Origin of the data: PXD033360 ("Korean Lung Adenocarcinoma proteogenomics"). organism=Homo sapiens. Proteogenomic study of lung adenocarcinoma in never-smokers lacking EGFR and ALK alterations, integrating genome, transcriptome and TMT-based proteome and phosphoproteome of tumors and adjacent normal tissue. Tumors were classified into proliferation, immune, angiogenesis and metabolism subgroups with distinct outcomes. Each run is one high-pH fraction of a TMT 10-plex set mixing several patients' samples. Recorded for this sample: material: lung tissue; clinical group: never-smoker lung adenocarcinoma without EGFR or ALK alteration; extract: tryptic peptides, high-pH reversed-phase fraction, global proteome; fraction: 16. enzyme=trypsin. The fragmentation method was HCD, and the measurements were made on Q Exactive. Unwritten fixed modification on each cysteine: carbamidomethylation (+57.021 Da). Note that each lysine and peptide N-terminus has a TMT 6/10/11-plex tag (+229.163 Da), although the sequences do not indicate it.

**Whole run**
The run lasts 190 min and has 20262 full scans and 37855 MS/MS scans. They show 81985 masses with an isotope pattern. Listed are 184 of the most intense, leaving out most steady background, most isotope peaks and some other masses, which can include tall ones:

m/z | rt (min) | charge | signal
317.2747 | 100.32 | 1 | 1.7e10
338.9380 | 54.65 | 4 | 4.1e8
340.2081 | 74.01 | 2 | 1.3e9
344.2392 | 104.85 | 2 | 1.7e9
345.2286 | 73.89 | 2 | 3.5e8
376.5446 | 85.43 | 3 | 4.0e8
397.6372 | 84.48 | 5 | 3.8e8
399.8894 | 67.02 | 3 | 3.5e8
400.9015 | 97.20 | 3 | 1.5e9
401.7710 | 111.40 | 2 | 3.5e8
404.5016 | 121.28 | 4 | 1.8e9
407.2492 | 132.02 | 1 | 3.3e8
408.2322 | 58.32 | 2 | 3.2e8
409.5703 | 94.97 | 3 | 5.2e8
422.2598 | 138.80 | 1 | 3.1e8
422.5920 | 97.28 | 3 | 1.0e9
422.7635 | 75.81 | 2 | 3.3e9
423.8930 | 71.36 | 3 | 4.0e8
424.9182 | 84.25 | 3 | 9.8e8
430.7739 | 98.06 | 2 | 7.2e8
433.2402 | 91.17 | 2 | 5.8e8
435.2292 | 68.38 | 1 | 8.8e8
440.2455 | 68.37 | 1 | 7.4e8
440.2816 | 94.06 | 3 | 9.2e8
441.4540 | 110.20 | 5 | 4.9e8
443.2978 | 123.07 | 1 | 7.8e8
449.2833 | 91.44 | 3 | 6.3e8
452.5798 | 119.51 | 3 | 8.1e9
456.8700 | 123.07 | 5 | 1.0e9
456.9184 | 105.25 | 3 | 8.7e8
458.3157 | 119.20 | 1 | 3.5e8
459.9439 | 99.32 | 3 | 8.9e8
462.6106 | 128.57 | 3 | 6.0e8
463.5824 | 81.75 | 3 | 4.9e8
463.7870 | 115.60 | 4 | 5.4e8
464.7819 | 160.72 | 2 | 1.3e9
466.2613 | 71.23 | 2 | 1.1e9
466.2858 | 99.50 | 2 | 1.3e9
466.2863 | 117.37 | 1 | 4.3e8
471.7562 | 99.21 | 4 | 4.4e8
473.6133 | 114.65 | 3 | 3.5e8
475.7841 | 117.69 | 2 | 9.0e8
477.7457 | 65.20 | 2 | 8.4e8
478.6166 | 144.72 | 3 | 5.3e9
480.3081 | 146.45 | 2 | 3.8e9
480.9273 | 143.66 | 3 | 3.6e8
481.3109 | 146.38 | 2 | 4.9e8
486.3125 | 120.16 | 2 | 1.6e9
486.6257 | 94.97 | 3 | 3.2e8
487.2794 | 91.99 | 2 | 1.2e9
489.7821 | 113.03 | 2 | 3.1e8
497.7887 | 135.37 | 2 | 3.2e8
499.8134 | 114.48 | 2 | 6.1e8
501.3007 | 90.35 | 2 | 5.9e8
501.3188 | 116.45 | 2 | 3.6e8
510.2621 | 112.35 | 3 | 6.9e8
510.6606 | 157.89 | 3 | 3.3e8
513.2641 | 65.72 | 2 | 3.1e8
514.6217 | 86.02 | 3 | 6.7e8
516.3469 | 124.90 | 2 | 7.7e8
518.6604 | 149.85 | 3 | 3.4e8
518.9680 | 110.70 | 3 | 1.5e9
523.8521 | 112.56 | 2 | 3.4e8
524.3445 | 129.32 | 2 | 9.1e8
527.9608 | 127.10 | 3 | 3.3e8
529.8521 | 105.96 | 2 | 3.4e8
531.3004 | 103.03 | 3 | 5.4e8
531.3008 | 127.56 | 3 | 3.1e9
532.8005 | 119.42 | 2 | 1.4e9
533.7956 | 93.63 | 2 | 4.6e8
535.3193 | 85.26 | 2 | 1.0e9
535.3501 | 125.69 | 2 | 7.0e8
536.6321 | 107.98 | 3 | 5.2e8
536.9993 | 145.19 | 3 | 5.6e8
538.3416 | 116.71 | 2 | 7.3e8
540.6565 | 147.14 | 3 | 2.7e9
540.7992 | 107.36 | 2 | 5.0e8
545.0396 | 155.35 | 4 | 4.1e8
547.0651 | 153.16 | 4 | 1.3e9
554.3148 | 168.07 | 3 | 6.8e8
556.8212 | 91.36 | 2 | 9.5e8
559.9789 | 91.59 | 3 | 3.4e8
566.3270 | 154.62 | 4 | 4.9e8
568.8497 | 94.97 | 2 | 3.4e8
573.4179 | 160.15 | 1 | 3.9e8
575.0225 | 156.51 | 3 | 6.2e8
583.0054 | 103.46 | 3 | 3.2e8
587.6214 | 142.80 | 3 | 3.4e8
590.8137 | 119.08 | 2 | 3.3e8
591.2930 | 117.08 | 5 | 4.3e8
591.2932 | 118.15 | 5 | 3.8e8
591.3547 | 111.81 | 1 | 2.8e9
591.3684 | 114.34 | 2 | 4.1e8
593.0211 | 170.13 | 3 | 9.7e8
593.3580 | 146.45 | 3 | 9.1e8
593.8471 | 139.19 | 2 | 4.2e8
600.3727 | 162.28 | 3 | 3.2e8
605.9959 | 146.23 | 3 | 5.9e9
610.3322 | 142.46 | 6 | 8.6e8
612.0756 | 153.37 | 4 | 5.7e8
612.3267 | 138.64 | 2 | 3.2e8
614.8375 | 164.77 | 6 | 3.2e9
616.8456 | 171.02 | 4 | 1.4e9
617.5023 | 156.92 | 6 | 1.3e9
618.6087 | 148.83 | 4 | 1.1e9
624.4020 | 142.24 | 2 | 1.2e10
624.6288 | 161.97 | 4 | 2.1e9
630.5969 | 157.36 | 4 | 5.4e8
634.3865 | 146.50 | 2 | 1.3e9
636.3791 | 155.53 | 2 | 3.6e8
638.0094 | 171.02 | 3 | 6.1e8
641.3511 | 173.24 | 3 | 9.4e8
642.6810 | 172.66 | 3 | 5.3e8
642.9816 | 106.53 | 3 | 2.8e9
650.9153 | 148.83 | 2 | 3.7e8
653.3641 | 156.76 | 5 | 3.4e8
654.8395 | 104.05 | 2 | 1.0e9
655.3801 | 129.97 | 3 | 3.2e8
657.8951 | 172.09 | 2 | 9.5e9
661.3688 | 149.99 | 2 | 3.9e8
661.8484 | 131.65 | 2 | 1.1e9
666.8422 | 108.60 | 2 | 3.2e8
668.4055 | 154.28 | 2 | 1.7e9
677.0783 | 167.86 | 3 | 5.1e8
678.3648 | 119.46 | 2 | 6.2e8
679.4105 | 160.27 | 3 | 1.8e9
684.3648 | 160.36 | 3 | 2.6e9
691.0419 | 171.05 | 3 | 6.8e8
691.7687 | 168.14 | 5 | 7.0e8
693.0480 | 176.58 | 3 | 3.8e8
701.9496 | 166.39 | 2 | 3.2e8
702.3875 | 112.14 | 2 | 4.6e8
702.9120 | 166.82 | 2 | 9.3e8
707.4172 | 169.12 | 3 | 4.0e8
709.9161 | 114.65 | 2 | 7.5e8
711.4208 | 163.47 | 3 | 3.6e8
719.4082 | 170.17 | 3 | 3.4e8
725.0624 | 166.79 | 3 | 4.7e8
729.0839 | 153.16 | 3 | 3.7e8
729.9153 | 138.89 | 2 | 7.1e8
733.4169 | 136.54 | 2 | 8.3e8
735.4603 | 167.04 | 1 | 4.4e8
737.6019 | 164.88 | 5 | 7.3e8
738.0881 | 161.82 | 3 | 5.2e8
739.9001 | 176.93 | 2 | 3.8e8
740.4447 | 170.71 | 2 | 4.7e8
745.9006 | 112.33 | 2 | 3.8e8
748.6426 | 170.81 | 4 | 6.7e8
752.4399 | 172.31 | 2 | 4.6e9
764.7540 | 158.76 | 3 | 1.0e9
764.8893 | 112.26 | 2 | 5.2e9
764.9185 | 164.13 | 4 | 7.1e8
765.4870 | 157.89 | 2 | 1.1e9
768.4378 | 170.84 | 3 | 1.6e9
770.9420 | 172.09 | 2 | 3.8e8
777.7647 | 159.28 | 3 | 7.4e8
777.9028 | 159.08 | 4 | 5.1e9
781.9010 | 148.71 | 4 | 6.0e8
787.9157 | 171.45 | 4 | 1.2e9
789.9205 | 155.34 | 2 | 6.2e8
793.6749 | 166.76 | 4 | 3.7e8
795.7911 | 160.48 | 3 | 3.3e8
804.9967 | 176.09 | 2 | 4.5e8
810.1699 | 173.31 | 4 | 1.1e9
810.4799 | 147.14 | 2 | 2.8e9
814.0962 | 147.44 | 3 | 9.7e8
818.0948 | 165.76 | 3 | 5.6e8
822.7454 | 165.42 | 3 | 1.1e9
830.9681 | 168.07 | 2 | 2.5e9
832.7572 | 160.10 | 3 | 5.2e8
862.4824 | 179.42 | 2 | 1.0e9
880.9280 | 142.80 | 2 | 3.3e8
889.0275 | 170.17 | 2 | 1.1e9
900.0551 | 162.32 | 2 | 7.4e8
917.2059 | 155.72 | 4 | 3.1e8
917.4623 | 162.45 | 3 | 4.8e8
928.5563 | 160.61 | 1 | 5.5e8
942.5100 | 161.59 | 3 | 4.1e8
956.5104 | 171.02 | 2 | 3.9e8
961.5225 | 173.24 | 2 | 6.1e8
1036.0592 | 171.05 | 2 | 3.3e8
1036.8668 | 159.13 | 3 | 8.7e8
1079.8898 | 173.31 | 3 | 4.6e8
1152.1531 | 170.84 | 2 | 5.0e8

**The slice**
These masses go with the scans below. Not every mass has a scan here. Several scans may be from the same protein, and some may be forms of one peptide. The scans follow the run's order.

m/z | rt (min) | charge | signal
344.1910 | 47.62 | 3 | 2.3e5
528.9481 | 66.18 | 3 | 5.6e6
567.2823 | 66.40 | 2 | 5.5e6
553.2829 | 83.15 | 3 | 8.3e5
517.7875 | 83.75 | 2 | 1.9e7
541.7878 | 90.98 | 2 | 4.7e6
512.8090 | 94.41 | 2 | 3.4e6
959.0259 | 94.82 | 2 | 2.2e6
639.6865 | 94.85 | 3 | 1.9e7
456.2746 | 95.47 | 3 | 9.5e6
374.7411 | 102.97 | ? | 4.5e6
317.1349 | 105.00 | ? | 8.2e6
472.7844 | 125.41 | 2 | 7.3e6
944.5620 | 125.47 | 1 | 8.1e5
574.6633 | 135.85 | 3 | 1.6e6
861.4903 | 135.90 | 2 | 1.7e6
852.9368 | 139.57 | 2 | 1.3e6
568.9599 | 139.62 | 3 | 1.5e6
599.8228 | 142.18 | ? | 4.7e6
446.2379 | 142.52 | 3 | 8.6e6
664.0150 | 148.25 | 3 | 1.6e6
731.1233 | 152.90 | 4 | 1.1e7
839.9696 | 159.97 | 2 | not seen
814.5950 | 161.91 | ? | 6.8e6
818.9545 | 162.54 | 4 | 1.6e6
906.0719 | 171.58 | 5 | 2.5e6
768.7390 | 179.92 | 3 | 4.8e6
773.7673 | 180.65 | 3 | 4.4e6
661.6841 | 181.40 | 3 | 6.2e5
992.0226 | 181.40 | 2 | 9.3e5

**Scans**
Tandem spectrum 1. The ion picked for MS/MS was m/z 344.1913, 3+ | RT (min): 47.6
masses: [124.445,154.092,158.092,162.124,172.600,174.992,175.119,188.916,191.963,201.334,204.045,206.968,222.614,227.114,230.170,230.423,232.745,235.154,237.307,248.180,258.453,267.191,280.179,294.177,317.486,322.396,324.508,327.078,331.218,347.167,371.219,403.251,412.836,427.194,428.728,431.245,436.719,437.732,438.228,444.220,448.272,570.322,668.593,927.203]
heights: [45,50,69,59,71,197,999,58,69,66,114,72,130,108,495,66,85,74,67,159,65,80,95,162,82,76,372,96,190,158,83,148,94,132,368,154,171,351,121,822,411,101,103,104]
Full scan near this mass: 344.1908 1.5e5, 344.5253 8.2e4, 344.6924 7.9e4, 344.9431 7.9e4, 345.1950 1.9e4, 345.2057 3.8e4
Annotated peaks: 175.119 [y1] | 444.220 [y4] | 230.170 [whole tag] | 428.728 [b7++] | 294.177 [b4++] | 347.167 [y3] | 431.245 [b3] | 403.251 [a3] | 427.194 [y4-NH3] | 222.614 [y4++] | 570.322 [b4-NH3] | 158.092 [y1-NH3]
ID: GGSRPGDR
P(correct): 0.98
Alternatives: none
From: Eukaryotic translation initiation factor 4H (EIF4H, Q15056)

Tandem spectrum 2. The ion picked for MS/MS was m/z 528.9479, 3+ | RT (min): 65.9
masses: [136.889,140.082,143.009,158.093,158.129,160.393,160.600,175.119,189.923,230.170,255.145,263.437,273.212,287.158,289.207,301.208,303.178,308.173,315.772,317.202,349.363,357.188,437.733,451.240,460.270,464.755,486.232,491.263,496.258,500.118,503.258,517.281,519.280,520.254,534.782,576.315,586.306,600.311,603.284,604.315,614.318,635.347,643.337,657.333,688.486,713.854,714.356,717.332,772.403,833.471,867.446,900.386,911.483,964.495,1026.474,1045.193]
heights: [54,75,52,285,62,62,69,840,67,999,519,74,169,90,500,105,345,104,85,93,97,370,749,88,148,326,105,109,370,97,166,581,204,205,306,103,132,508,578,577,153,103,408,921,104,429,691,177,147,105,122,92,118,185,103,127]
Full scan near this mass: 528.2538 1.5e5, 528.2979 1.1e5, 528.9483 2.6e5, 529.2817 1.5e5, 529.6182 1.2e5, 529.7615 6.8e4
Annotated peaks: 230.170 [whole tag] | 657.333 [y7] | 175.119 [y1] | 517.281 [b3] | 604.315 [b4] | 255.145 [y2-NH3] | 600.311 [y6] | 464.755 [b7++] | 534.782 [y11++] | 158.093 [y1-NH3] | 964.495 [y10-NH3] | 273.212 [a1] | 503.258 [y5] | 772.403 [b6] | 586.306 [b4-H2O] | 867.446 [y9-NH3] | 911.483 [b7-NH3] | 491.263 [y10++] | 301.208 [b1] | 486.232 [y5-NH3]
ID: ASESPARGPSGSPR
P(correct): 0.99
Alternatives: none
From: Cytoplasmic dynein 1 light intermediate chain 2 (DYNC1LI2, O43237)

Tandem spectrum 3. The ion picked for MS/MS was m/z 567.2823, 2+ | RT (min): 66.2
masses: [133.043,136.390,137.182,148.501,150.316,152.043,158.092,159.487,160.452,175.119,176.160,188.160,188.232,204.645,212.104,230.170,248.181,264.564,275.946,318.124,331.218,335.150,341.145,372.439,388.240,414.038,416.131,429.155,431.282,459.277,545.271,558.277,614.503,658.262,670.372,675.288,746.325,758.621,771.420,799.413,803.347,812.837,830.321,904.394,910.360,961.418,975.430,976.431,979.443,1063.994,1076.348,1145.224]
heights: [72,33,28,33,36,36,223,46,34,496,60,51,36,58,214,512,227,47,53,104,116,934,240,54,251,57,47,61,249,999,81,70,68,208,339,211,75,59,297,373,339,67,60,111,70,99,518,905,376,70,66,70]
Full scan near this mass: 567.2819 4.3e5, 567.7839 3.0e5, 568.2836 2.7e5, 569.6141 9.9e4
Annotated peaks: 459.277 [b3] | 335.150 [y2] | 230.170 [whole tag] | 175.119 [y1] | 799.413 [b6] | 803.347 [y7] | 670.372 [b5] | 771.420 [a6] | 388.240 [b2] | 431.282 [a3] | 341.145 [int(PNE)] | 158.092 [y1-NH3] | 212.104 [int(PN)] | 675.288 [y5] | 658.262 [y5-NH3] | 331.218 [b1] | 318.124 [y2-NH3] | 746.325 [y6] | 133.043 [Imm-C(cam)] | 558.277 [parent-H2O++]
ID: TGAPNECR
P(correct): 0.99
Alternatives: none
From: Netrin-4 (NTN4, Q9HB63)

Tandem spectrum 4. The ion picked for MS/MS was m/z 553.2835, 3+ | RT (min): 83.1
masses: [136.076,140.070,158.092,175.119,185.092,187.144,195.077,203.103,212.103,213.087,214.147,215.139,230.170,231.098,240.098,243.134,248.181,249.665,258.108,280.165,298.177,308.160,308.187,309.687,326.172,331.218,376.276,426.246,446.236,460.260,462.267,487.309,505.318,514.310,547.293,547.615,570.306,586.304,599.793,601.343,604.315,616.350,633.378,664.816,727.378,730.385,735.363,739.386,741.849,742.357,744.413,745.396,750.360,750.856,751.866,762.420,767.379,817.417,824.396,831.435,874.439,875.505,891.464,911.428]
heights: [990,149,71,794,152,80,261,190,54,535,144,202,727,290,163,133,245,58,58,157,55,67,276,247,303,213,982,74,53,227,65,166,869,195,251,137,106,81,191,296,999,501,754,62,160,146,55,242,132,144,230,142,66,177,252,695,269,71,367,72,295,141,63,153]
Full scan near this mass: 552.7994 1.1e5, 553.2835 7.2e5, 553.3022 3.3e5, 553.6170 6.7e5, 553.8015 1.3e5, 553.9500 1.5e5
Annotated peaks: 604.315 [b4] | 136.076 [Imm-Y] | 175.119 [y1] | 230.170 [whole tag] | 824.396 [b6] | 601.343 [y5-NH3] | 874.439 [y8-NH3] | 767.379 [b5] | 547.293 [b3] | 309.687 [y5++] | 739.386 [a5] | 460.260 [b2] | 331.218 [b1] | 514.310 [y4-NH3] | 599.793 [y11++] | 911.428 [b7] | 730.385 [y6-NH3] | 586.304 [b4-H2O] | 158.092 [y1-NH3] | 817.417 [y7-NH3] | 891.464 [y8] | 446.236 [y8++]
ID: TESGYGSESSLRR
P(correct): 0.99
Alternatives: none
From: Ceramide transfer protein (CERT1, Q9Y5P4)

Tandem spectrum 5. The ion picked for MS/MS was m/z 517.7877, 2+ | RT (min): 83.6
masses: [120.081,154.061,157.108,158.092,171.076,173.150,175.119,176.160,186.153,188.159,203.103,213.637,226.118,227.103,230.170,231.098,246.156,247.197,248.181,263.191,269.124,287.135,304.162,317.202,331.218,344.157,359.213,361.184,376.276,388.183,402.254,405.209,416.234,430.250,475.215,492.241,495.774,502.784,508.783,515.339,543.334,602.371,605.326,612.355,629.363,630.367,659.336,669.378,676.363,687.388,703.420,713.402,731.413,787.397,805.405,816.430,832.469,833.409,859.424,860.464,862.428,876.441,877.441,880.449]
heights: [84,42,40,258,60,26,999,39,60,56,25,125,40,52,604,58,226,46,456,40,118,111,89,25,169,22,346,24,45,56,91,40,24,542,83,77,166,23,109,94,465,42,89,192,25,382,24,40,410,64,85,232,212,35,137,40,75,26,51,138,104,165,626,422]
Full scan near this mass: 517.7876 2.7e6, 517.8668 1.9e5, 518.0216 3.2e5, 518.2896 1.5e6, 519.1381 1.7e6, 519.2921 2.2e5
Annotated peaks: 175.119 [y1] | 230.170 [whole tag] | 430.250 [b2] | 543.334 [b3] | 676.363 [y6] | 630.367 [b4] | 359.213 [b1] | 158.092 [y1-NH3] | 713.402 [b5-H2O] | 731.413 [b5] | 612.355 [b4-H2O] | 331.218 [a1] | 860.464 [b6] | 287.135 [y2-NH3] | 508.783 [parent-H2O++] | 515.339 [a3] | 402.254 [a2] | 304.162 [y2] | 605.326 [y5] | 703.420 [a5] | 475.215 [y4-NH3] | 492.241 [y4] | 231.098 [int(TE)] | 388.183 [y3-NH3] | 602.371 [a4] | 157.108 [y1-H2O] | 405.209 [y3] | 203.103 [int(TE-CO)] | 659.336 [y6-NH3]
ID: EALSTER
P(correct): 0.99
Alternatives: none
From: Protein kinase C delta type (PRKCD, Q05655) (or a close relative)

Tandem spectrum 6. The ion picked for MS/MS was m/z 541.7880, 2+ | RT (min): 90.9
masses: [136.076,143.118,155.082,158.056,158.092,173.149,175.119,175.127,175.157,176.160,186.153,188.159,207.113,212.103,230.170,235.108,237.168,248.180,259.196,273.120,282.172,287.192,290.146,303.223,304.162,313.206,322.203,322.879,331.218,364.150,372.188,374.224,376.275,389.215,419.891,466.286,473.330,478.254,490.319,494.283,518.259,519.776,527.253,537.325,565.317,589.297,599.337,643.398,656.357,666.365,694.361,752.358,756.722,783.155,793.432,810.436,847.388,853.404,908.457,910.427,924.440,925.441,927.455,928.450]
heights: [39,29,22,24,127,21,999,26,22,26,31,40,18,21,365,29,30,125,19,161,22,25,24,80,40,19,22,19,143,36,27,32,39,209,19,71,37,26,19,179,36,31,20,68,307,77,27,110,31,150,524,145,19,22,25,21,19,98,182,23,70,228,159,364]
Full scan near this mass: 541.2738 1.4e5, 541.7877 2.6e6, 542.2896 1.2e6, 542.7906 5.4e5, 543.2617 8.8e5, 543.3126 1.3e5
Annotated peaks: 175.119 [y1] | 694.361 [b4] | 230.170 [whole tag] | 565.317 [b3] | 389.215 [y3] | 908.457 [b6] | 494.283 [b2] | 273.120 [y2-NH3] | 666.365 [a4] | 752.358 [y6] | 331.218 [b1] | 158.092 [y1-NH3] | 303.223 [a1] | 589.297 [y5] | 466.286 [a2] | 537.325 [a3] | 136.076 [Imm-Y] | 364.150 [int(YAE)] | 518.259 [y4] | 235.108 [int(YA)] | 372.188 [y3-NH3] | 793.432 [b5] | 290.146 [y2] | 207.113 [int(YA-CO)]
ID: TYAEVDR
P(correct): 0.99
Alternatives: none
From: Formin-binding protein 1 (FNBP1, Q96RU3)

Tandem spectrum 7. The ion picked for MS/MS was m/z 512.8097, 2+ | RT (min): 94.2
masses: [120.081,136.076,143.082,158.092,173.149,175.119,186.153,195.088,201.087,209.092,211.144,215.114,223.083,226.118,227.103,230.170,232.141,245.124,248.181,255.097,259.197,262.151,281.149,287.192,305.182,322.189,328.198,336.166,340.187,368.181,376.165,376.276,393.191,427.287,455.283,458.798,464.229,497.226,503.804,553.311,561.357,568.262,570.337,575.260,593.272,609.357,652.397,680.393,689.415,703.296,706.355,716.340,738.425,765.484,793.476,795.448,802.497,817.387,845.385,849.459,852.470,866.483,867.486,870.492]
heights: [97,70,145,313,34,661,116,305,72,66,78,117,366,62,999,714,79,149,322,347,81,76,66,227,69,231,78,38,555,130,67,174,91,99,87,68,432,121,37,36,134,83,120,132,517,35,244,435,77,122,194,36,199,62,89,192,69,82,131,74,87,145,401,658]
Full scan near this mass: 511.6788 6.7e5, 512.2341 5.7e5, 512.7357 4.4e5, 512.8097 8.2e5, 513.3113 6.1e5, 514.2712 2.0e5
Annotated peaks: 230.170 [whole tag] | 175.119 [y1] | 680.393 [b6] | 158.092 [y1-NH3] | 652.397 [a6] | 287.192 [b1] | 738.425 [y8] | 570.337 [y6] | 215.114 [y2-NH3] | 427.287 [a3] | 793.476 [b7] | 455.283 [b3] | 259.197 [a1] | 232.141 [y2] | 328.198 [y3-NH3] | 765.484 [a7] | 226.118 [int(PAG)] | 503.804 [parent-H2O++] | 553.311 [y6-NH3] | 609.357 [b5]
ID: GPAGPALGR
P(correct): 0.99
Alternatives: none
From: Cdc42 effector protein 1 (CDC42EP1, Q00587)

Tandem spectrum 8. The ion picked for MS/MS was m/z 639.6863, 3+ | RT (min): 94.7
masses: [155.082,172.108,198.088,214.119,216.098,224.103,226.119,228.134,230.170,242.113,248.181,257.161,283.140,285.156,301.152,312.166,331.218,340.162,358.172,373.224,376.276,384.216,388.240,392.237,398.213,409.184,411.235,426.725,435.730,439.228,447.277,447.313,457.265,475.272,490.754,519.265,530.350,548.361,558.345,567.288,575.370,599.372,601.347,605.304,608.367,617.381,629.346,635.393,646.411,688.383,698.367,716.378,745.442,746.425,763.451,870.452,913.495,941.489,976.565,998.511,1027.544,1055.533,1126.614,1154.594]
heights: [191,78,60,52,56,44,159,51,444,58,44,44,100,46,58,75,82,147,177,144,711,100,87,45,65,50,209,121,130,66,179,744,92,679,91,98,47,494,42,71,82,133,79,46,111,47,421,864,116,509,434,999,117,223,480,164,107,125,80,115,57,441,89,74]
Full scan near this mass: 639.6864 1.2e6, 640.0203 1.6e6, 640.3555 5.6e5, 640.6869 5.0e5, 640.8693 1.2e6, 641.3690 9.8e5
Annotated peaks: 716.378 [b6] | 635.393 [y4] | 447.313 [y2] | 376.276 [y1] | 475.272 [b3] | 688.383 [a6] | 548.361 [y3] | 763.451 [y5] | 230.170 [whole tag] | 1055.533 [b11] | 698.367 [b6-H2O] | 629.346 [b5] | 746.425 [y5-NH3] | 155.082 [int(PG)] | 447.277 [a3] | 870.452 [b8] | 226.119 [int(PGA)] | 340.162 [int(PGAGG)] | 373.224 [y5-H2O++] | 941.489 [b9] | 745.442 [y5-H2O] | 998.511 [b10] | 913.495 [a9] | 283.140 [int(PGAG)] | 457.265 [b3-H2O] | 1126.614 [a12] | 388.240 [b2] | 331.218 [b1] | 976.565 [y8] | 601.347 [a5] | 1154.594 [b12] | 439.228 [int(PGAGGV)] | 198.088 [int(QS-H2O)] | 242.113 [int(GSP)] | 1027.544 [a11] | 216.098 [int(QS)] | 214.119 [int(GGV)] | 228.134 [int(VQ)] | 530.350 [y3-H2O] | 617.381 [y4-H2O] | 285.156 [int(GVQ)] | 224.103 [int(GSP-H2O)]
ID: TGSPGSPGAGGVQSTAK
P(correct): 0.99
Alternatives: none
From: Cytoplasmic dynein 1 light intermediate chain 2 (DYNC1LI2, O43237)

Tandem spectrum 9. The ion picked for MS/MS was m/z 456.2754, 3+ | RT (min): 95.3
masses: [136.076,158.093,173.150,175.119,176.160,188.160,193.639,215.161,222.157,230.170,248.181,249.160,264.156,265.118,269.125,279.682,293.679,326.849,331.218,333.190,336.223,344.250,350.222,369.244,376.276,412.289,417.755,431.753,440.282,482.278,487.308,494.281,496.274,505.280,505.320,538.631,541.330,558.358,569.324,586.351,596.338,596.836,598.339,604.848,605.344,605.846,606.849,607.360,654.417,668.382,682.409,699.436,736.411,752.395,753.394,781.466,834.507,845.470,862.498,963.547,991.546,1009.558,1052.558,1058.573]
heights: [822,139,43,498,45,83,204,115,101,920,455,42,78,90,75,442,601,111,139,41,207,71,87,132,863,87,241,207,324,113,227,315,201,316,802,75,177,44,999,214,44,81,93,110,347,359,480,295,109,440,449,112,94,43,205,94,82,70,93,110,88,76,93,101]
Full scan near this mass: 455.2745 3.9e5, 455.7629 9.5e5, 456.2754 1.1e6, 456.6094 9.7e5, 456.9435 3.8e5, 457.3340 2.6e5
Annotated peaks: 569.324 [b3-NH3] | 230.170 [whole tag] | 376.276 [y1] | 136.076 [Imm-Y] | 505.320 [y2] | 293.679 [b3++] | 682.409 [b4-NH3] | 668.382 [y3] | 440.282 [b2-NH3] | 487.308 [y2-H2O] | 586.351 [b3] | 431.753 [b5++] | 193.639 [b1++] | 496.274 [b6++] | 699.436 [b4] | 963.547 [a6] | 781.466 [y4] | 862.498 [b5] | 991.546 [b6] | 350.222 [b4++] | 834.507 [a5] | 845.470 [b5-NH3] | 558.358 [a3]
ID: RAELYEK
P(correct): 0.99
Alternatives: none
From: Tetratricopeptide repeat protein 1 (TTC1, Q99614)

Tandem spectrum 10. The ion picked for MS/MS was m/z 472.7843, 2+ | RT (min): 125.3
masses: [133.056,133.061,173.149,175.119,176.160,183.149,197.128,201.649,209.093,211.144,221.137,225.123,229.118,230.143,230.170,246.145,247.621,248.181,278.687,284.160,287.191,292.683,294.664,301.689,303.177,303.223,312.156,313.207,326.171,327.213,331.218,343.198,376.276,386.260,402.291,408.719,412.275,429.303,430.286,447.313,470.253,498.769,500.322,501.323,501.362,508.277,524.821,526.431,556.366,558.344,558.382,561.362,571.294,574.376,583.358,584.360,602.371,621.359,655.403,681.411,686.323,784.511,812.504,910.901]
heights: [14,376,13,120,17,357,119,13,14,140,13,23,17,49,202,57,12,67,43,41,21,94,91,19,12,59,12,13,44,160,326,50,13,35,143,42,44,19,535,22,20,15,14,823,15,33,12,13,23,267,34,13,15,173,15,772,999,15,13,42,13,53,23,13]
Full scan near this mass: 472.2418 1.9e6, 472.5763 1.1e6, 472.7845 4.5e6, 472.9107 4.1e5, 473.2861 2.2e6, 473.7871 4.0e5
Annotated peaks: 602.371 [b4] | 501.323 [b3] | 584.360 [b4-H2O] | 430.286 [b2] | 133.061 [y1] | 183.149 [int(PL-CO)] | 331.218 [b1] | 230.170 [whole tag] | 574.376 [a4] | 402.291 [a2] | 211.144 [int(PL)] | 303.223 [a1] | 246.145 [y2] | 784.511 [a6] | 343.198 [y3] | 412.275 [b2-H2O] | 326.171 [y3-NH3] | 681.411 [b5-H2O] | 812.504 [b6] | 229.118 [y2-NH3]
ID: TVATPLN
P(correct): 0.99
Alternatives: none
From: Eukaryotic translation initiation factor 4H (EIF4H, Q15056)

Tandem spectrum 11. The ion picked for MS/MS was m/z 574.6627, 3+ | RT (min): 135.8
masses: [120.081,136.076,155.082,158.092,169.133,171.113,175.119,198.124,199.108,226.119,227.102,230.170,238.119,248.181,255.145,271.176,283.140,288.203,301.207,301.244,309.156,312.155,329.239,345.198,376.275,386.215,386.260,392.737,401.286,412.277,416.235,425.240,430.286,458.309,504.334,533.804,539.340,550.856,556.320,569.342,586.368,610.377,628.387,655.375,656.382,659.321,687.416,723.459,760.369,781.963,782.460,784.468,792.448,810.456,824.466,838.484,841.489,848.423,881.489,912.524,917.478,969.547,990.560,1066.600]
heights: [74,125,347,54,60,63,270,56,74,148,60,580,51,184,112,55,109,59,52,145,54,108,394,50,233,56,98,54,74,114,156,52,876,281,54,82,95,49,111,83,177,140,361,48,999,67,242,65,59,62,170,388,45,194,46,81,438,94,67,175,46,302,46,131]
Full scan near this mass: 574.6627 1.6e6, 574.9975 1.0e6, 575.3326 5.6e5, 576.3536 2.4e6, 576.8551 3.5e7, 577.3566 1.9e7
Annotated peaks: 656.382 [b4] | 430.286 [b2] | 230.170 [whole tag] | 841.489 [y8] | 329.239 [b1] | 784.468 [y7] | 628.387 [a4] | 155.082 [int(PG)] | 969.547 [y10] | 458.309 [y4] | 175.119 [y1] | 687.416 [y6] | 810.456 [b6] | 586.368 [y5] | 912.524 [y9] | 782.460 [a6] | 226.119 [int(PGA)] | 301.244 [a1] | 1066.600 [y11] | 412.277 [b2-H2O] | 283.140 [int(PGAG)] | 569.342 [y5-NH3] | 533.804 [y11++] | 199.108 [int(TP)] | 401.286 [y3] | 881.489 [b7] | 171.113 [int(GL)] | 227.102 [int(PE)] | 288.203 [y2] | 271.176 [y2-NH3] | 158.092 [y1-NH3] | 392.737 [y7++] | 824.466 [y8-NH3] | 792.448 [b6-H2O]
ID: VTPEPGAGPTQGLLR
P(correct): 0.99
Alternatives: none
From: Transcriptional repressor p66-alpha (GATAD2A, Q86YP4)

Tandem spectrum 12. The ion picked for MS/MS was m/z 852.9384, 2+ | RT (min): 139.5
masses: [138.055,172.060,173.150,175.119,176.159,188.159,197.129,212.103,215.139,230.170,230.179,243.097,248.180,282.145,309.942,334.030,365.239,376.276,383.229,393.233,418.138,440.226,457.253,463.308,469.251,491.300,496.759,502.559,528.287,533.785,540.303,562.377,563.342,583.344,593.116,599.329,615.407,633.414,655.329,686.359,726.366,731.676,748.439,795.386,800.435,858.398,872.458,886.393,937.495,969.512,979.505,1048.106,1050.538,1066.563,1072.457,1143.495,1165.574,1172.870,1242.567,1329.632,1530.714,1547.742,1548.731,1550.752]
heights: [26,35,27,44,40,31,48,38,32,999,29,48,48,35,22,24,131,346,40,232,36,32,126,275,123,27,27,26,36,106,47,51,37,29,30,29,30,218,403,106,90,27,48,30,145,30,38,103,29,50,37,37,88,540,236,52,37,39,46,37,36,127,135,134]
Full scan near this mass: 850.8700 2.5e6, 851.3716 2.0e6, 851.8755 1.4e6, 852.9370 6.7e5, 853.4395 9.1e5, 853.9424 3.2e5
Annotated peaks: 230.170 [whole tag] | 655.329 [b3] | 376.276 [y1] | 463.308 [y2] | 1072.457 [b7] | 393.233 [b1] | 633.414 [y4] | 365.239 [a1] | 886.393 [b5] | 726.366 [b4] | 1050.538 [y8] | 1143.495 [b8] | 562.377 [y3] | 748.439 [y5] | 540.303 [b2] | 1242.567 [b9] | 979.505 [y7] | 1165.574 [y9] | 418.138 [int(DACA)] | 858.398 [a5] | 615.407 [y4-H2O]
ID: YFDACADAVSK
P(correct): 0.99
Alternatives: none
From: Ceramide transfer protein (CERT1, Q9Y5P4)

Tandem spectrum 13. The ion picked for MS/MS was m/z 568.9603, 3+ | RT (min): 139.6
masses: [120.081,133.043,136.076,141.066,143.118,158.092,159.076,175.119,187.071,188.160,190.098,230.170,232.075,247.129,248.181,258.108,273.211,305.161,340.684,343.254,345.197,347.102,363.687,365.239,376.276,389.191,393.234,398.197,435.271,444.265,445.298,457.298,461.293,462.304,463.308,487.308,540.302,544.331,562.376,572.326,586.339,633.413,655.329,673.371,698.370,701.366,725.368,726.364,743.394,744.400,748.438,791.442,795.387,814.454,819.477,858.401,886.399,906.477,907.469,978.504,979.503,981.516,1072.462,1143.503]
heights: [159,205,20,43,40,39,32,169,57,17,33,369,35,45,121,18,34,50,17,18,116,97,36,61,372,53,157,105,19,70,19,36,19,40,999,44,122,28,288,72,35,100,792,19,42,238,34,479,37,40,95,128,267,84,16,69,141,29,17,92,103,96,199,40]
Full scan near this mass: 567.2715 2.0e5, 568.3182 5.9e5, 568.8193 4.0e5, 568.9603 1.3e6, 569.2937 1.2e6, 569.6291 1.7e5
Same neutral mass as scan 12, in a different charge state and at about the same time. Shared peaks include that scan's b7, b8, y1, y2, y3, y4, y5 and y7.
Annotated peaks: 463.308 [y2] | 655.329 [b3] | 726.364 [b4] | 376.276 [y1] | 230.170 [whole tag] | 562.376 [y3] | 133.043 [Imm-C(cam)] | 1072.462 [b7] | 120.081 [Imm-F] | 393.234 [b1] | 886.399 [b5] | 540.302 [b2] | 979.503 [y7] | 633.413 [y4] | 347.102 [int(DAC)] | 748.438 [y5] | 858.401 [a5] | 365.239 [a1] | 187.071 [int(DA)] | 698.370 [a4] | 1143.503 [b8] | 232.075 [int(AC)] | 159.076 [int(DA-CO)] | 136.076 [Imm-Y] | 445.298 [y2-H2O] | 258.108 [int(ADA)] | 819.477 [y6]
ID: YFDACADAVSK
P(correct): 0.99
Alternatives: none
From: Ceramide transfer protein (CERT1, Q9Y5P4)

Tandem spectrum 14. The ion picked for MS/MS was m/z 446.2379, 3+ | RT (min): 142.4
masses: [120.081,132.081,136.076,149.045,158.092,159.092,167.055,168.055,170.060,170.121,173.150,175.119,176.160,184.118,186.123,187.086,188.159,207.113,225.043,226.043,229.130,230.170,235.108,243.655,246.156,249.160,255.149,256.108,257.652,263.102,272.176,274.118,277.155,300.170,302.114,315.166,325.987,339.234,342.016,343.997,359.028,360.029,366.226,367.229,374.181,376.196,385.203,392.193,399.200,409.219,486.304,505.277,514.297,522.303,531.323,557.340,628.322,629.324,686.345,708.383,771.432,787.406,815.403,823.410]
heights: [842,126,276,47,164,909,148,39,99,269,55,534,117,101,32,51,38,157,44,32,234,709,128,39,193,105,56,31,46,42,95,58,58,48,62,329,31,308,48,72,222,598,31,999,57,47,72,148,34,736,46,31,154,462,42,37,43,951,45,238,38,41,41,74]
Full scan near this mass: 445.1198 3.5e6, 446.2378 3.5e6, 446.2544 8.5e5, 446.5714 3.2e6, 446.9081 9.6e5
Annotated peaks: 367.229 [b1] | 629.324 [b3] | 159.092 [Imm-W] | 120.081 [Imm-F] | 409.219 [y3] | 230.170 [whole tag] | 175.119 [y1] | 522.303 [y4] | 315.166 [b3++] | 339.234 [a1] | 136.076 [Imm-Y] | 708.383 [y5] | 229.130 [y2-NH3] | 246.156 [y2] | 158.092 [y1-NH3] | 207.113 [int(YA-CO)] | 514.297 [b2] | 392.193 [y3-NH3] | 235.108 [int(YA)] | 249.160 [int(LY-CO)] | 184.118 [b1++] | 272.176 [int(WL-CO)] | 823.410 [y6] | 302.114 [int(DW)] | 274.118 [int(DW-CO)] | 277.155 [int(LY)] | 300.170 [int(WL)] | 486.304 [a2] | 257.652 [b2++] | 263.102 [int(FD)] | 787.406 [a4] | 815.403 [b4] | 399.200 [b4-H2O++] | 505.277 [y4-NH3]
ID: HFDWLYAR
P(correct): 0.99
Alternatives: none
From: Sorting nexin-18 (SNX18, Q96RF0)

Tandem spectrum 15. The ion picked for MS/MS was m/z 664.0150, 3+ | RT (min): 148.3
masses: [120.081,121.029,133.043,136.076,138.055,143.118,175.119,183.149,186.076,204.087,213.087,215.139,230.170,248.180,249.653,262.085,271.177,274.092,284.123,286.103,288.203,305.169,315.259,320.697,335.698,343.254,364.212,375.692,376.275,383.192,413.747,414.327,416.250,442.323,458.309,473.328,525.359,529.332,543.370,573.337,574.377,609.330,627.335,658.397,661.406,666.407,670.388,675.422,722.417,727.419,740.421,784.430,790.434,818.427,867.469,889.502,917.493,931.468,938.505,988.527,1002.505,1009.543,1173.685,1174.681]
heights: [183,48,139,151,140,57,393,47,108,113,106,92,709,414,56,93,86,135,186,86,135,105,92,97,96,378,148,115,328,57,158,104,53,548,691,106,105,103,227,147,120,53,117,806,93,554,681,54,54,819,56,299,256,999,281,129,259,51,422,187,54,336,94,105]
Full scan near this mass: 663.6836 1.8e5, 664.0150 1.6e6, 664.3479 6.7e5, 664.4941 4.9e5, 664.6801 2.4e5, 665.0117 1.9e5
Annotated peaks: 818.427 [b5] | 658.397 [b4] | 230.170 [whole tag] | 458.309 [y4] | 670.388 [y6] | 442.323 [b2] | 938.505 [y9-CH4SO] | 175.119 [y1] | 343.254 [b1] | 1009.543 [y10-CH4SO] | 784.430 [y7] | 867.469 [y8-CH4SO] | 917.493 [b6] | 790.434 [a5] | 543.370 [b3] | 988.527 [b7] | 284.123 [int(PDA)] | 573.337 [y5] | 133.043 [Imm-C(cam)] | 288.203 [y2] | 889.502 [a6] | 213.087 [int(PD)] | 525.359 [b3-H2O] | 414.327 [a2] | 335.698 [y6++] | 262.085 [int(M(+15.99)N)] | 315.259 [a1] | 271.177 [y2-NH3] | 383.192 [int(PDAV)] | 1002.505 [y9] | 931.468 [y8]
ID: LVTDCVAAM(+15.99)NPDAVLR
P(correct): 0.99
Alternatives: none
From: 3'(2'),5'-bisphosphate nucleotidase 1 (BPNT1, O95861)

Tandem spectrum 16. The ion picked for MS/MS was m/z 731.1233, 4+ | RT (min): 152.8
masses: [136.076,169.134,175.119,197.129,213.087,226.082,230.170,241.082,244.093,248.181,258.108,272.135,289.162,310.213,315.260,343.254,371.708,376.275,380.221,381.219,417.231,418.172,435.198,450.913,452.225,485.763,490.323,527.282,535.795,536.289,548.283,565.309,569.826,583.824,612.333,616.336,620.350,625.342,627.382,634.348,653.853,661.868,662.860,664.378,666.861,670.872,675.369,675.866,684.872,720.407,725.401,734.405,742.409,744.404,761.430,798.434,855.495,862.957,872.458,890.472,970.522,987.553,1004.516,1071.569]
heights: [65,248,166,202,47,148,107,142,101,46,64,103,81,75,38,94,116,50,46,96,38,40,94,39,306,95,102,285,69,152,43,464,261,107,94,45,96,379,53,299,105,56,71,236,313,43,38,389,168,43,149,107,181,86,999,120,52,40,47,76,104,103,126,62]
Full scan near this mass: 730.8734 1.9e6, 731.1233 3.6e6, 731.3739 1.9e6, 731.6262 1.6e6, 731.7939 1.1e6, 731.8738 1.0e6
Annotated peaks: 761.430 [y6] | 565.309 [y4] | 452.225 [y3] | 169.134 [int(PV-CO)] | 664.378 [y5] | 197.129 [int(PV)] | 742.409 [b4] | 175.119 [y1] | 226.082 [int(EN-H2O)] | 1004.516 [y8] | 371.708 [b4++] | 230.170 [whole tag] | 970.522 [b6] | 272.135 [y2-NH3] | 490.323 [b2] | 244.093 [int(EN)] | 381.219 [y6++] | 485.763 [b6++] | 435.198 [y3-NH3] | 343.254 [b1] | 744.404 [y6-NH3] | 289.162 [y2] | 890.472 [y7] | 310.213 [int(PVI)] | 136.076 [Imm-Y] | 258.108 [int(QE)] | 627.382 [b3] | 855.495 [b5] | 872.458 [y7-H2O] | 548.283 [y4-NH3] | 315.260 [a1]
ID: IFHDLDM(+15.99)LTTVQEENEPVIYNR
P(correct): 0.90
Alternatives: none
From: Serine beta-lactamase-like protein LACTB, mitochondrial (LACTB, P83111)

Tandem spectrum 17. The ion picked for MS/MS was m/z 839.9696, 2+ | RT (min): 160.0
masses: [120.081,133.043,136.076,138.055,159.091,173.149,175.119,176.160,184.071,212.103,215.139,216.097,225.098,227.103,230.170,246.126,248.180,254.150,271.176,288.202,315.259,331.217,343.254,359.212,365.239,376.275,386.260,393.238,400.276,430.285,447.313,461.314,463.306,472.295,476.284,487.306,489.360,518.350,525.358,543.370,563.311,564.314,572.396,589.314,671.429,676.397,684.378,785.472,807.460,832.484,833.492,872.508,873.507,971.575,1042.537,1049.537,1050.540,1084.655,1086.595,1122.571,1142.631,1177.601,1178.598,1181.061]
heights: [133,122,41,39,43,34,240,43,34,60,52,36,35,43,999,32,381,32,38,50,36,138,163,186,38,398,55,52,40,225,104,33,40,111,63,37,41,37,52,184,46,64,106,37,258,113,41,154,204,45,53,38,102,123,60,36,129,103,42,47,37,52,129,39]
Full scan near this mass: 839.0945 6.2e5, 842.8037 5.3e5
Annotated peaks: no assignments
ID: not identified

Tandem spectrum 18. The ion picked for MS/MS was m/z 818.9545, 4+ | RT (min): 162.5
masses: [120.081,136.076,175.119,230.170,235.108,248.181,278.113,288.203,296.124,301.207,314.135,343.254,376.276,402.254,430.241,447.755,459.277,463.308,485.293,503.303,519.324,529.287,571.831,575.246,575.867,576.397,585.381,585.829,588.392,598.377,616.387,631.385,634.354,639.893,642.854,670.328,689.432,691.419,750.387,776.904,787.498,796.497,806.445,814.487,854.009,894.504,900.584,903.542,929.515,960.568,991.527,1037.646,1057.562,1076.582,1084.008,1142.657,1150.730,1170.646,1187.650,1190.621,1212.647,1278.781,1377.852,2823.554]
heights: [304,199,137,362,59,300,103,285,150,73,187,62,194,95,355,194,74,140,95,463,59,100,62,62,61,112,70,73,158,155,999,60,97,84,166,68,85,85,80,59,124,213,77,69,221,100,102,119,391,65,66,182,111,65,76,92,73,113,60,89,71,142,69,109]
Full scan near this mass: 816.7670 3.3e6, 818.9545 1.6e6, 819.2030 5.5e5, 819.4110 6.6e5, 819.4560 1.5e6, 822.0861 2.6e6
Annotated peaks: 616.387 [b4] | 503.303 [b3] | 929.515 [b7] | 230.170 [whole tag] | 430.241 [y4] | 120.081 [Imm-F] | 854.009 [y13++] | 796.497 [y12++] | 136.076 [Imm-Y] | 314.135 [int(PTD)] | 1037.646 [y7] | 588.392 [a4] | 598.377 [b4-H2O] | 296.124 [int(PTD-H2O)] | 1278.781 [y9] | 175.119 [y1] | 787.498 [y5] | 903.542 [y14++] | 278.113 [int(NY)] | 900.584 [y6] | 402.254 [b2] | 485.293 [b3-H2O] | 1190.621 [b9] | 689.432 [y10++] | 639.893 [y9++] | 1150.730 [y8] | 301.207 [b1] | 1377.852 [y10] | 814.487 [b6] | 960.568 [y15++] | 1076.582 [b8] | 575.246 [int(PTDFN)] | 575.867 [y8++] | 631.385 [y9-NH3++] | 519.324 [y7++]
ID: ATTLPTDFNYNVDTLVQLHLKPGTR
P(correct): 0.99
Alternatives: none
From: Condensin complex subunit 2 (NCAPH, Q15003)

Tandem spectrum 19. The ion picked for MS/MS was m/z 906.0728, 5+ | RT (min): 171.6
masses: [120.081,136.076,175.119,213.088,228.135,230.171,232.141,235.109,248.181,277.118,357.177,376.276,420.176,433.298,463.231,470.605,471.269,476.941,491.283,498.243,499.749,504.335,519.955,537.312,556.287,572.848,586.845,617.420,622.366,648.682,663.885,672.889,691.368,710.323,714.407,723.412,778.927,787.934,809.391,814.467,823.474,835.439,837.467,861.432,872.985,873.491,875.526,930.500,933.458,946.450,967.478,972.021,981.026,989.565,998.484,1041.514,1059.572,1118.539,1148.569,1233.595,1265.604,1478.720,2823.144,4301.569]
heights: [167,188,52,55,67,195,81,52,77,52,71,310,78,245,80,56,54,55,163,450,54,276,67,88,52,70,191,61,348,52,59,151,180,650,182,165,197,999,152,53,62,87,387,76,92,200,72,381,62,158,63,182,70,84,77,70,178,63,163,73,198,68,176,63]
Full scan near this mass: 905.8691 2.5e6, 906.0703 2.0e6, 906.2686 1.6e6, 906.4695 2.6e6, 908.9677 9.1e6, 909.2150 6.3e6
Annotated peaks: 787.934 [b10++] | 710.323 [y6] | 498.243 [y4] | 837.467 [b11++] | 930.500 [b13++] | 622.366 [b7++] | 873.491 [b12++ 13C] | 1265.604 [y11] | 778.927 [b10-H2O++] | 230.171 [whole tag] | 586.845 [b6++] | 136.076 [Imm-Y] | 714.407 [b9-H2O++] | 972.021 [b14-H2O++] | 120.081 [Imm-F] | 723.412 [b9++] | 946.450 [y8] | 809.391 [y7] | 672.889 [b8++] | 872.985 [b12++] | 537.312 [b5++] | 232.141 [y2] | 357.177 [int(VQE)] | 981.026 [b14++] | 1478.720 [y13] | 228.135 [int(VQ)] | 967.478 [y17++] | 663.885 [b8-H2O++] | 213.088 [int(PD)] | 175.119 [y1]
ID: WKGENVATTEVADTVGLVDFVQEVNVYGVHVPDHEGR as its M+2 isotope
P(correct): 0.95
Alternatives: none
From: Long-chain fatty acid transport protein 2 (SLC27A2, O14975)

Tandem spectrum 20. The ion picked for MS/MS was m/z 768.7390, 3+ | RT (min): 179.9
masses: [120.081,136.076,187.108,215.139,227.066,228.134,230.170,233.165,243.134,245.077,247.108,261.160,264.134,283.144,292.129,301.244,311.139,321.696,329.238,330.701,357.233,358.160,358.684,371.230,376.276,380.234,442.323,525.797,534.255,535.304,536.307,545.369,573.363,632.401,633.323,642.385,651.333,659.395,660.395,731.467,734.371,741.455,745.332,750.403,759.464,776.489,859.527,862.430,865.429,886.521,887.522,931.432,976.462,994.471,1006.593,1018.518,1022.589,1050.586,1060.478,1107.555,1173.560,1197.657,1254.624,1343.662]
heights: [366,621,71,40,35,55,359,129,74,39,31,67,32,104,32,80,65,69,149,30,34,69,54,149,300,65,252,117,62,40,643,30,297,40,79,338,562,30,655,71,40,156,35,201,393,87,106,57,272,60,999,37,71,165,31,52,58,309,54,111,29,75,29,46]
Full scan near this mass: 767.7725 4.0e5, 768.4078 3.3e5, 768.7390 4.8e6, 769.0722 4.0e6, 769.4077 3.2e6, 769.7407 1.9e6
Annotated peaks: 887.522 [b6] | 660.395 [b4] | 536.307 [y2] | 136.076 [Imm-Y] | 651.333 [y3] | 759.464 [b5] | 120.081 [Imm-F] | 230.170 [whole tag] | 642.385 [b4-H2O] | 1050.586 [b7] | 376.276 [y1] | 573.363 [b3] | 865.429 [y5] | 442.323 [b2] | 750.403 [y4] | 994.471 [y6] | 741.455 [b5-H2O] | 329.238 [b1] | 233.165 [int(FL-CO)] | 1107.555 [y7] | 859.527 [a6] | 283.144 [int(YF-CO)] | 301.244 [a1] | 633.323 [y3-H2O] | 1197.657 [b8] | 243.134 [int(LE)] | 976.462 [y6-H2O] | 731.467 [a5] | 187.108 [int(SV)] | 358.160 [int(LED)] | 261.160 [int(FL)] | 311.139 [int(YF)] | 1022.589 [a7] | 228.134 [int(VQ)] | 215.139 [int(LE-CO)] | 632.401 [a4] | 245.077 [int(ED)] | 227.066 [int(ED-H2O)] | 264.134 [int(QY-CO)] | 292.129 [int(QY)] | 545.369 [a3] | 1254.624 [y8]
ID: VLMSVQYFLEDVDCK
P(correct): 0.99
Alternatives: none
From: Protein kinase C delta type (PRKCD, Q05655)

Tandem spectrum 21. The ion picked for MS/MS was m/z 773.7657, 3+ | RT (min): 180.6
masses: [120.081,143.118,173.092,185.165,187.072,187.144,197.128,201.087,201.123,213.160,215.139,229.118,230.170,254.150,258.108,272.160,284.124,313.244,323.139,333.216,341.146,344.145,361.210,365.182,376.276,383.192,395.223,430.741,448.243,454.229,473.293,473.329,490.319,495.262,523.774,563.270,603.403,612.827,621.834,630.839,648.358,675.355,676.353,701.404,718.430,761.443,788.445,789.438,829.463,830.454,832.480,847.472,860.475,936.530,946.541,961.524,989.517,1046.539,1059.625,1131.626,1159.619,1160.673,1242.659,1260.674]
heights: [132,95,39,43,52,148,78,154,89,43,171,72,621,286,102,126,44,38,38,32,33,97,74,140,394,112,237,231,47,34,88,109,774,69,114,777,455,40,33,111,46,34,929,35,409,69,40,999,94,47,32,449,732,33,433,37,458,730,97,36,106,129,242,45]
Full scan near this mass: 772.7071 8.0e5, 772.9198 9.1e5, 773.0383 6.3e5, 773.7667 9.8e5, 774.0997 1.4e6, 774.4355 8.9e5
Annotated peaks: 789.438 [b5] | 676.353 [b4] | 563.270 [b3] | 490.319 [y2] | 860.475 [b6] | 1046.539 [b8] | 230.170 [whole tag] | 989.517 [b7] | 603.403 [y3] | 847.472 [y5] | 946.541 [y6] | 718.430 [y4] | 376.276 [y1] | 254.150 [int(GIT-H2O)] | 1242.659 [b10-H2O] | 215.139 [int(IT)] | 201.087 [int(AE)] | 187.144 [int(IT-CO)] | 1160.673 [y8] | 272.160 [int(GIT)] | 1159.619 [b9] | 258.108 [int(AEG)] | 1059.625 [y7] | 344.145 [int(VED)] | 829.463 [y5-H2O] | 201.123 [int(DI-CO)] | 473.293 [y2-NH3] | 197.128 [int(IT-H2O)] | 361.210 [b1] | 229.118 [int(DI)] | 761.443 [a5] | 187.072 [int(EG)] | 448.243 [b2] | 648.358 [a4] | 1260.674 [b10] | 213.160 [int(IV)] | 185.165 [int(IV-CO)] | 173.092 [int(AE-CO)] | 961.524 [a7] | 1131.626 [a9] | 701.404 [y4-NH3] | 936.530 [y15++] | 333.216 [a1] | 832.480 [a6]
ID: MSDILAEGITIVEDINK
P(correct): 0.99
Alternatives: none
From: Syntaxin-binding protein 2 (STXBP2, Q15833)

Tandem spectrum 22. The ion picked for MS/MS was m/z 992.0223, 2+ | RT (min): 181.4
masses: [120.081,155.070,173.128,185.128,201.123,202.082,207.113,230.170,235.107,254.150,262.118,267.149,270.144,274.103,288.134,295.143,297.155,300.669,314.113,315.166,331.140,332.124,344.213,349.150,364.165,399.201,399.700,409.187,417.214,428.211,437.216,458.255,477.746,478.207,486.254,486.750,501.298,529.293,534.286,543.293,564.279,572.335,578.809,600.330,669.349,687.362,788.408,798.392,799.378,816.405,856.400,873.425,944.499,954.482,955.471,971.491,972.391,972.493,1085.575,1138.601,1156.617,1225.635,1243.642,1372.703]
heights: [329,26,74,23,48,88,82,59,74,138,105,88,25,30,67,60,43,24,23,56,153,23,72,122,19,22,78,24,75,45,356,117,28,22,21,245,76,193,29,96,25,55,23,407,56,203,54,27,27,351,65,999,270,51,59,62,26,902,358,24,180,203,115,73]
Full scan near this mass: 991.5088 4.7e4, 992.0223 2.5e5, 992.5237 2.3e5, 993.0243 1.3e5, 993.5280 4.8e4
Annotated peaks: 873.425 [b7] | 972.493 [b8] | 600.330 [b4] | 1085.575 [b9] | 816.405 [b6] | 120.081 [Imm-F] | 944.499 [a8] | 1225.635 [b11-H2O] | 687.362 [b5] | 529.293 [b3] | 1156.617 [b10] | 331.140 [int(FNS-H2O)] | 349.150 [int(FNS)] | 458.255 [b2] | 1243.642 [b11] | 262.118 [int(FN)] | 202.082 [int(NS)] | 267.149 [int(FF-CO)] | 207.113 [int(SF-CO)] | 501.298 [a3] | 173.128 [int(SL-CO)] | 235.107 [int(SF)] | 1372.703 [b12-H2O] | 344.213 [b1] | 856.400 [b7-NH3] | 295.143 [int(FF)] | 955.471 [b8-NH3] | 230.170 [whole tag] | 669.349 [b5-H2O] | 315.166 [int(NSL)] | 572.335 [a4] | 788.408 [a6] | 954.482 [b8-H2O] | 201.123 [int(SL)] | 297.155 [int(NSL-H2O)] | 274.103 [int(SEG)] | 799.378 [b6-NH3] | 798.392 [b6-H2O] | 409.187 [int(FFN)] | 1138.601 [b10-H2O] | 185.128 [int(LA)]
ID: NNAASEGVLASFFNSLL
P(correct): 0.99
Alternatives: none
From: Cytoplasmic dynein 1 light intermediate chain 2 (DYNC1LI2, O43237)

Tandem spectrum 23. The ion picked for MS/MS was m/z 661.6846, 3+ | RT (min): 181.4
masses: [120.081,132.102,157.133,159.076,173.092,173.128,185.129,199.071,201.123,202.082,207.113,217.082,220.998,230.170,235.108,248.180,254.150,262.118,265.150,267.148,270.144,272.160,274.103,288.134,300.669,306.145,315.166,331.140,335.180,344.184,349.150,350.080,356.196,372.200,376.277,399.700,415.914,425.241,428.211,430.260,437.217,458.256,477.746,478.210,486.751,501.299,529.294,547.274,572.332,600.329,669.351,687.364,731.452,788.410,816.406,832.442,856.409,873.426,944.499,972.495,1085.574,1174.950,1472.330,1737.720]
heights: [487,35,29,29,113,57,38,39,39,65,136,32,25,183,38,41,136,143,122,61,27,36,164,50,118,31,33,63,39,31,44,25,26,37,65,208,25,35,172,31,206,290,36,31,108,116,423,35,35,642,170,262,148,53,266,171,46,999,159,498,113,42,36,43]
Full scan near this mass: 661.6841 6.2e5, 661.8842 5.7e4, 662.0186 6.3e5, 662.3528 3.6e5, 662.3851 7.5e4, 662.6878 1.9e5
The same neutral mass as scan 22, in a different charge state and at about the same time. Shared peaks include that scan's b2, b3, b4, b5, b6, b7, b8 and b9.
Annotated peaks: 873.426 [b7] | 600.329 [b4] | 972.495 [b8] | 120.081 [Imm-F] | 529.294 [b3] | 458.256 [b2] | 816.406 [b6] | 687.364 [b5] | 230.170 [whole tag] | 669.351 [b5-H2O] | 274.103 [int(SEG)] | 944.499 [a8] | 262.118 [int(FN)] | 207.113 [int(SF-CO)] | 254.150 [int(LAS-H2O)] | 501.299 [a3] | 1085.574 [b9] | 202.082 [int(NS)] | 331.140 [int(FNS-H2O)] | 173.128 [int(SL-CO)] | 788.410 [a6] | 288.134 [int(ASF-H2O)] | 349.150 [int(FNS)] | 199.071 [int(SE-H2O)] | 201.123 [int(SL)] | 185.129 [int(LA)] | 235.108 [int(SF)] | 272.160 [int(LAS)] | 572.332 [a4] | 132.102 [y1] | 315.166 [int(NSL)] | 217.082 [int(SE)] | 430.260 [a2] | 306.145 [int(ASF)] | 157.133 [int(LA-CO)] | 159.076 [int(AS)]
ID: NNAASEGVLASFFNSLL
P(correct): 0.99
Alternatives: none
From: Cytoplasmic dynein 1 light intermediate chain 2 (DYNC1LI2, O43237)

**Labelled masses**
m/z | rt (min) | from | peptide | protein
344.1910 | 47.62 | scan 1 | GGSRPGDR | EIF4H
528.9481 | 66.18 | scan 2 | ASESPARGPSGSPR | DYNC1LI2
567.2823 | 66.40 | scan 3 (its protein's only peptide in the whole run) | TGAPNECR | NTN4 (rests on one peptide)
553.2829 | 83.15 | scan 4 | TESGYGSESSLRR | CERT1
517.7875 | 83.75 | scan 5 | EALSTER | PRKCD (or a close relative)
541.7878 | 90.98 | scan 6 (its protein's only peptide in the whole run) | TYAEVDR | FNBP1 (rests on one peptide)
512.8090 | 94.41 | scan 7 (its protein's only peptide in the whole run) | GPAGPALGR | CDC42EP1 (rests on one peptide)
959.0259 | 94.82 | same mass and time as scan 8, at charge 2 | TGSPGSPGAGGVQSTAK | DYNC1LI2
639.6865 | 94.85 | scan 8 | TGSPGSPGAGGVQSTAK | DYNC1LI2
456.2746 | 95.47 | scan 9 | RAELYEK | TTC1
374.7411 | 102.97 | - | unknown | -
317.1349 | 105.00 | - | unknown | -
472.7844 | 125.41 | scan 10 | TVATPLN | EIF4H
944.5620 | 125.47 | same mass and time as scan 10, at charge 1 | TVATPLN | EIF4H
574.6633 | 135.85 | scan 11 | VTPEPGAGPTQGLLR | GATAD2A
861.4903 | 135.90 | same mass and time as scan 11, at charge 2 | VTPEPGAGPTQGLLR | GATAD2A
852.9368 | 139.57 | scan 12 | YFDACADAVSK | CERT1
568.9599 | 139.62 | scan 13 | YFDACADAVSK | CERT1
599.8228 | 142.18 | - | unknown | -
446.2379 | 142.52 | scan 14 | HFDWLYAR | SNX18
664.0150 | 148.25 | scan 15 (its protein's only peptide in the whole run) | LVTDCVAAM(+15.99)NPDAVLR | BPNT1 (rests on one peptide)
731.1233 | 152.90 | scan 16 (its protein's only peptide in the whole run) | IFHDLDM(+15.99)LTTVQEENEPVIYNR | LACTB (rests on one peptide)
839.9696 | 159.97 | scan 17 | unknown | -
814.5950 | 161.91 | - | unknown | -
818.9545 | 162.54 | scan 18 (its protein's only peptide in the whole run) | ATTLPTDFNYNVDTLVQLHLKPGTR | NCAPH (rests on one peptide)
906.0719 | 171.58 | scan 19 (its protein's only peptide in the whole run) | WKGENVATTEVADTVGLVDFVQEVNVYGVHVPDHEGR as its M+2 isotope | SLC27A2 (rests on one peptide)
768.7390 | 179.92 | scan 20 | VLMSVQYFLEDVDCK | PRKCD
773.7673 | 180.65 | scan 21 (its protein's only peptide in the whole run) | MSDILAEGITIVEDINK | STXBP2 (rests on one peptide)
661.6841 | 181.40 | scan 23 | NNAASEGVLASFFNSLL | DYNC1LI2
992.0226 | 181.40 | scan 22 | NNAASEGVLASFFNSLL | DYNC1LI2

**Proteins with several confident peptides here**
- Scans 1 and 10: 2 peptides of Eukaryotic translation initiation factor 4H (EIF4H, Q15056). These scans cover residues 167-174 and 217-223 of its 248 residues.
- Scans 2, 8, 22 and 23: 3 peptides of Cytoplasmic dynein 1 light intermediate chain 2 (DYNC1LI2, O43237). These scans cover residues 380-393, 421-437 and 441-457 of its 492 residues.
- Scans 4, 12 and 13: 2 peptides of Ceramide transfer protein (CERT1, Q9Y5P4). These scans cover residues 117-129 and 181-191 of its 624 residues.
- Scans 5 and 20: 2 peptides of Protein kinase C delta type (PRKCD, Q05655). These scans cover residues 34-40 and 114-128 of its 676 residues. 1 of the peptides could also come from a close relative.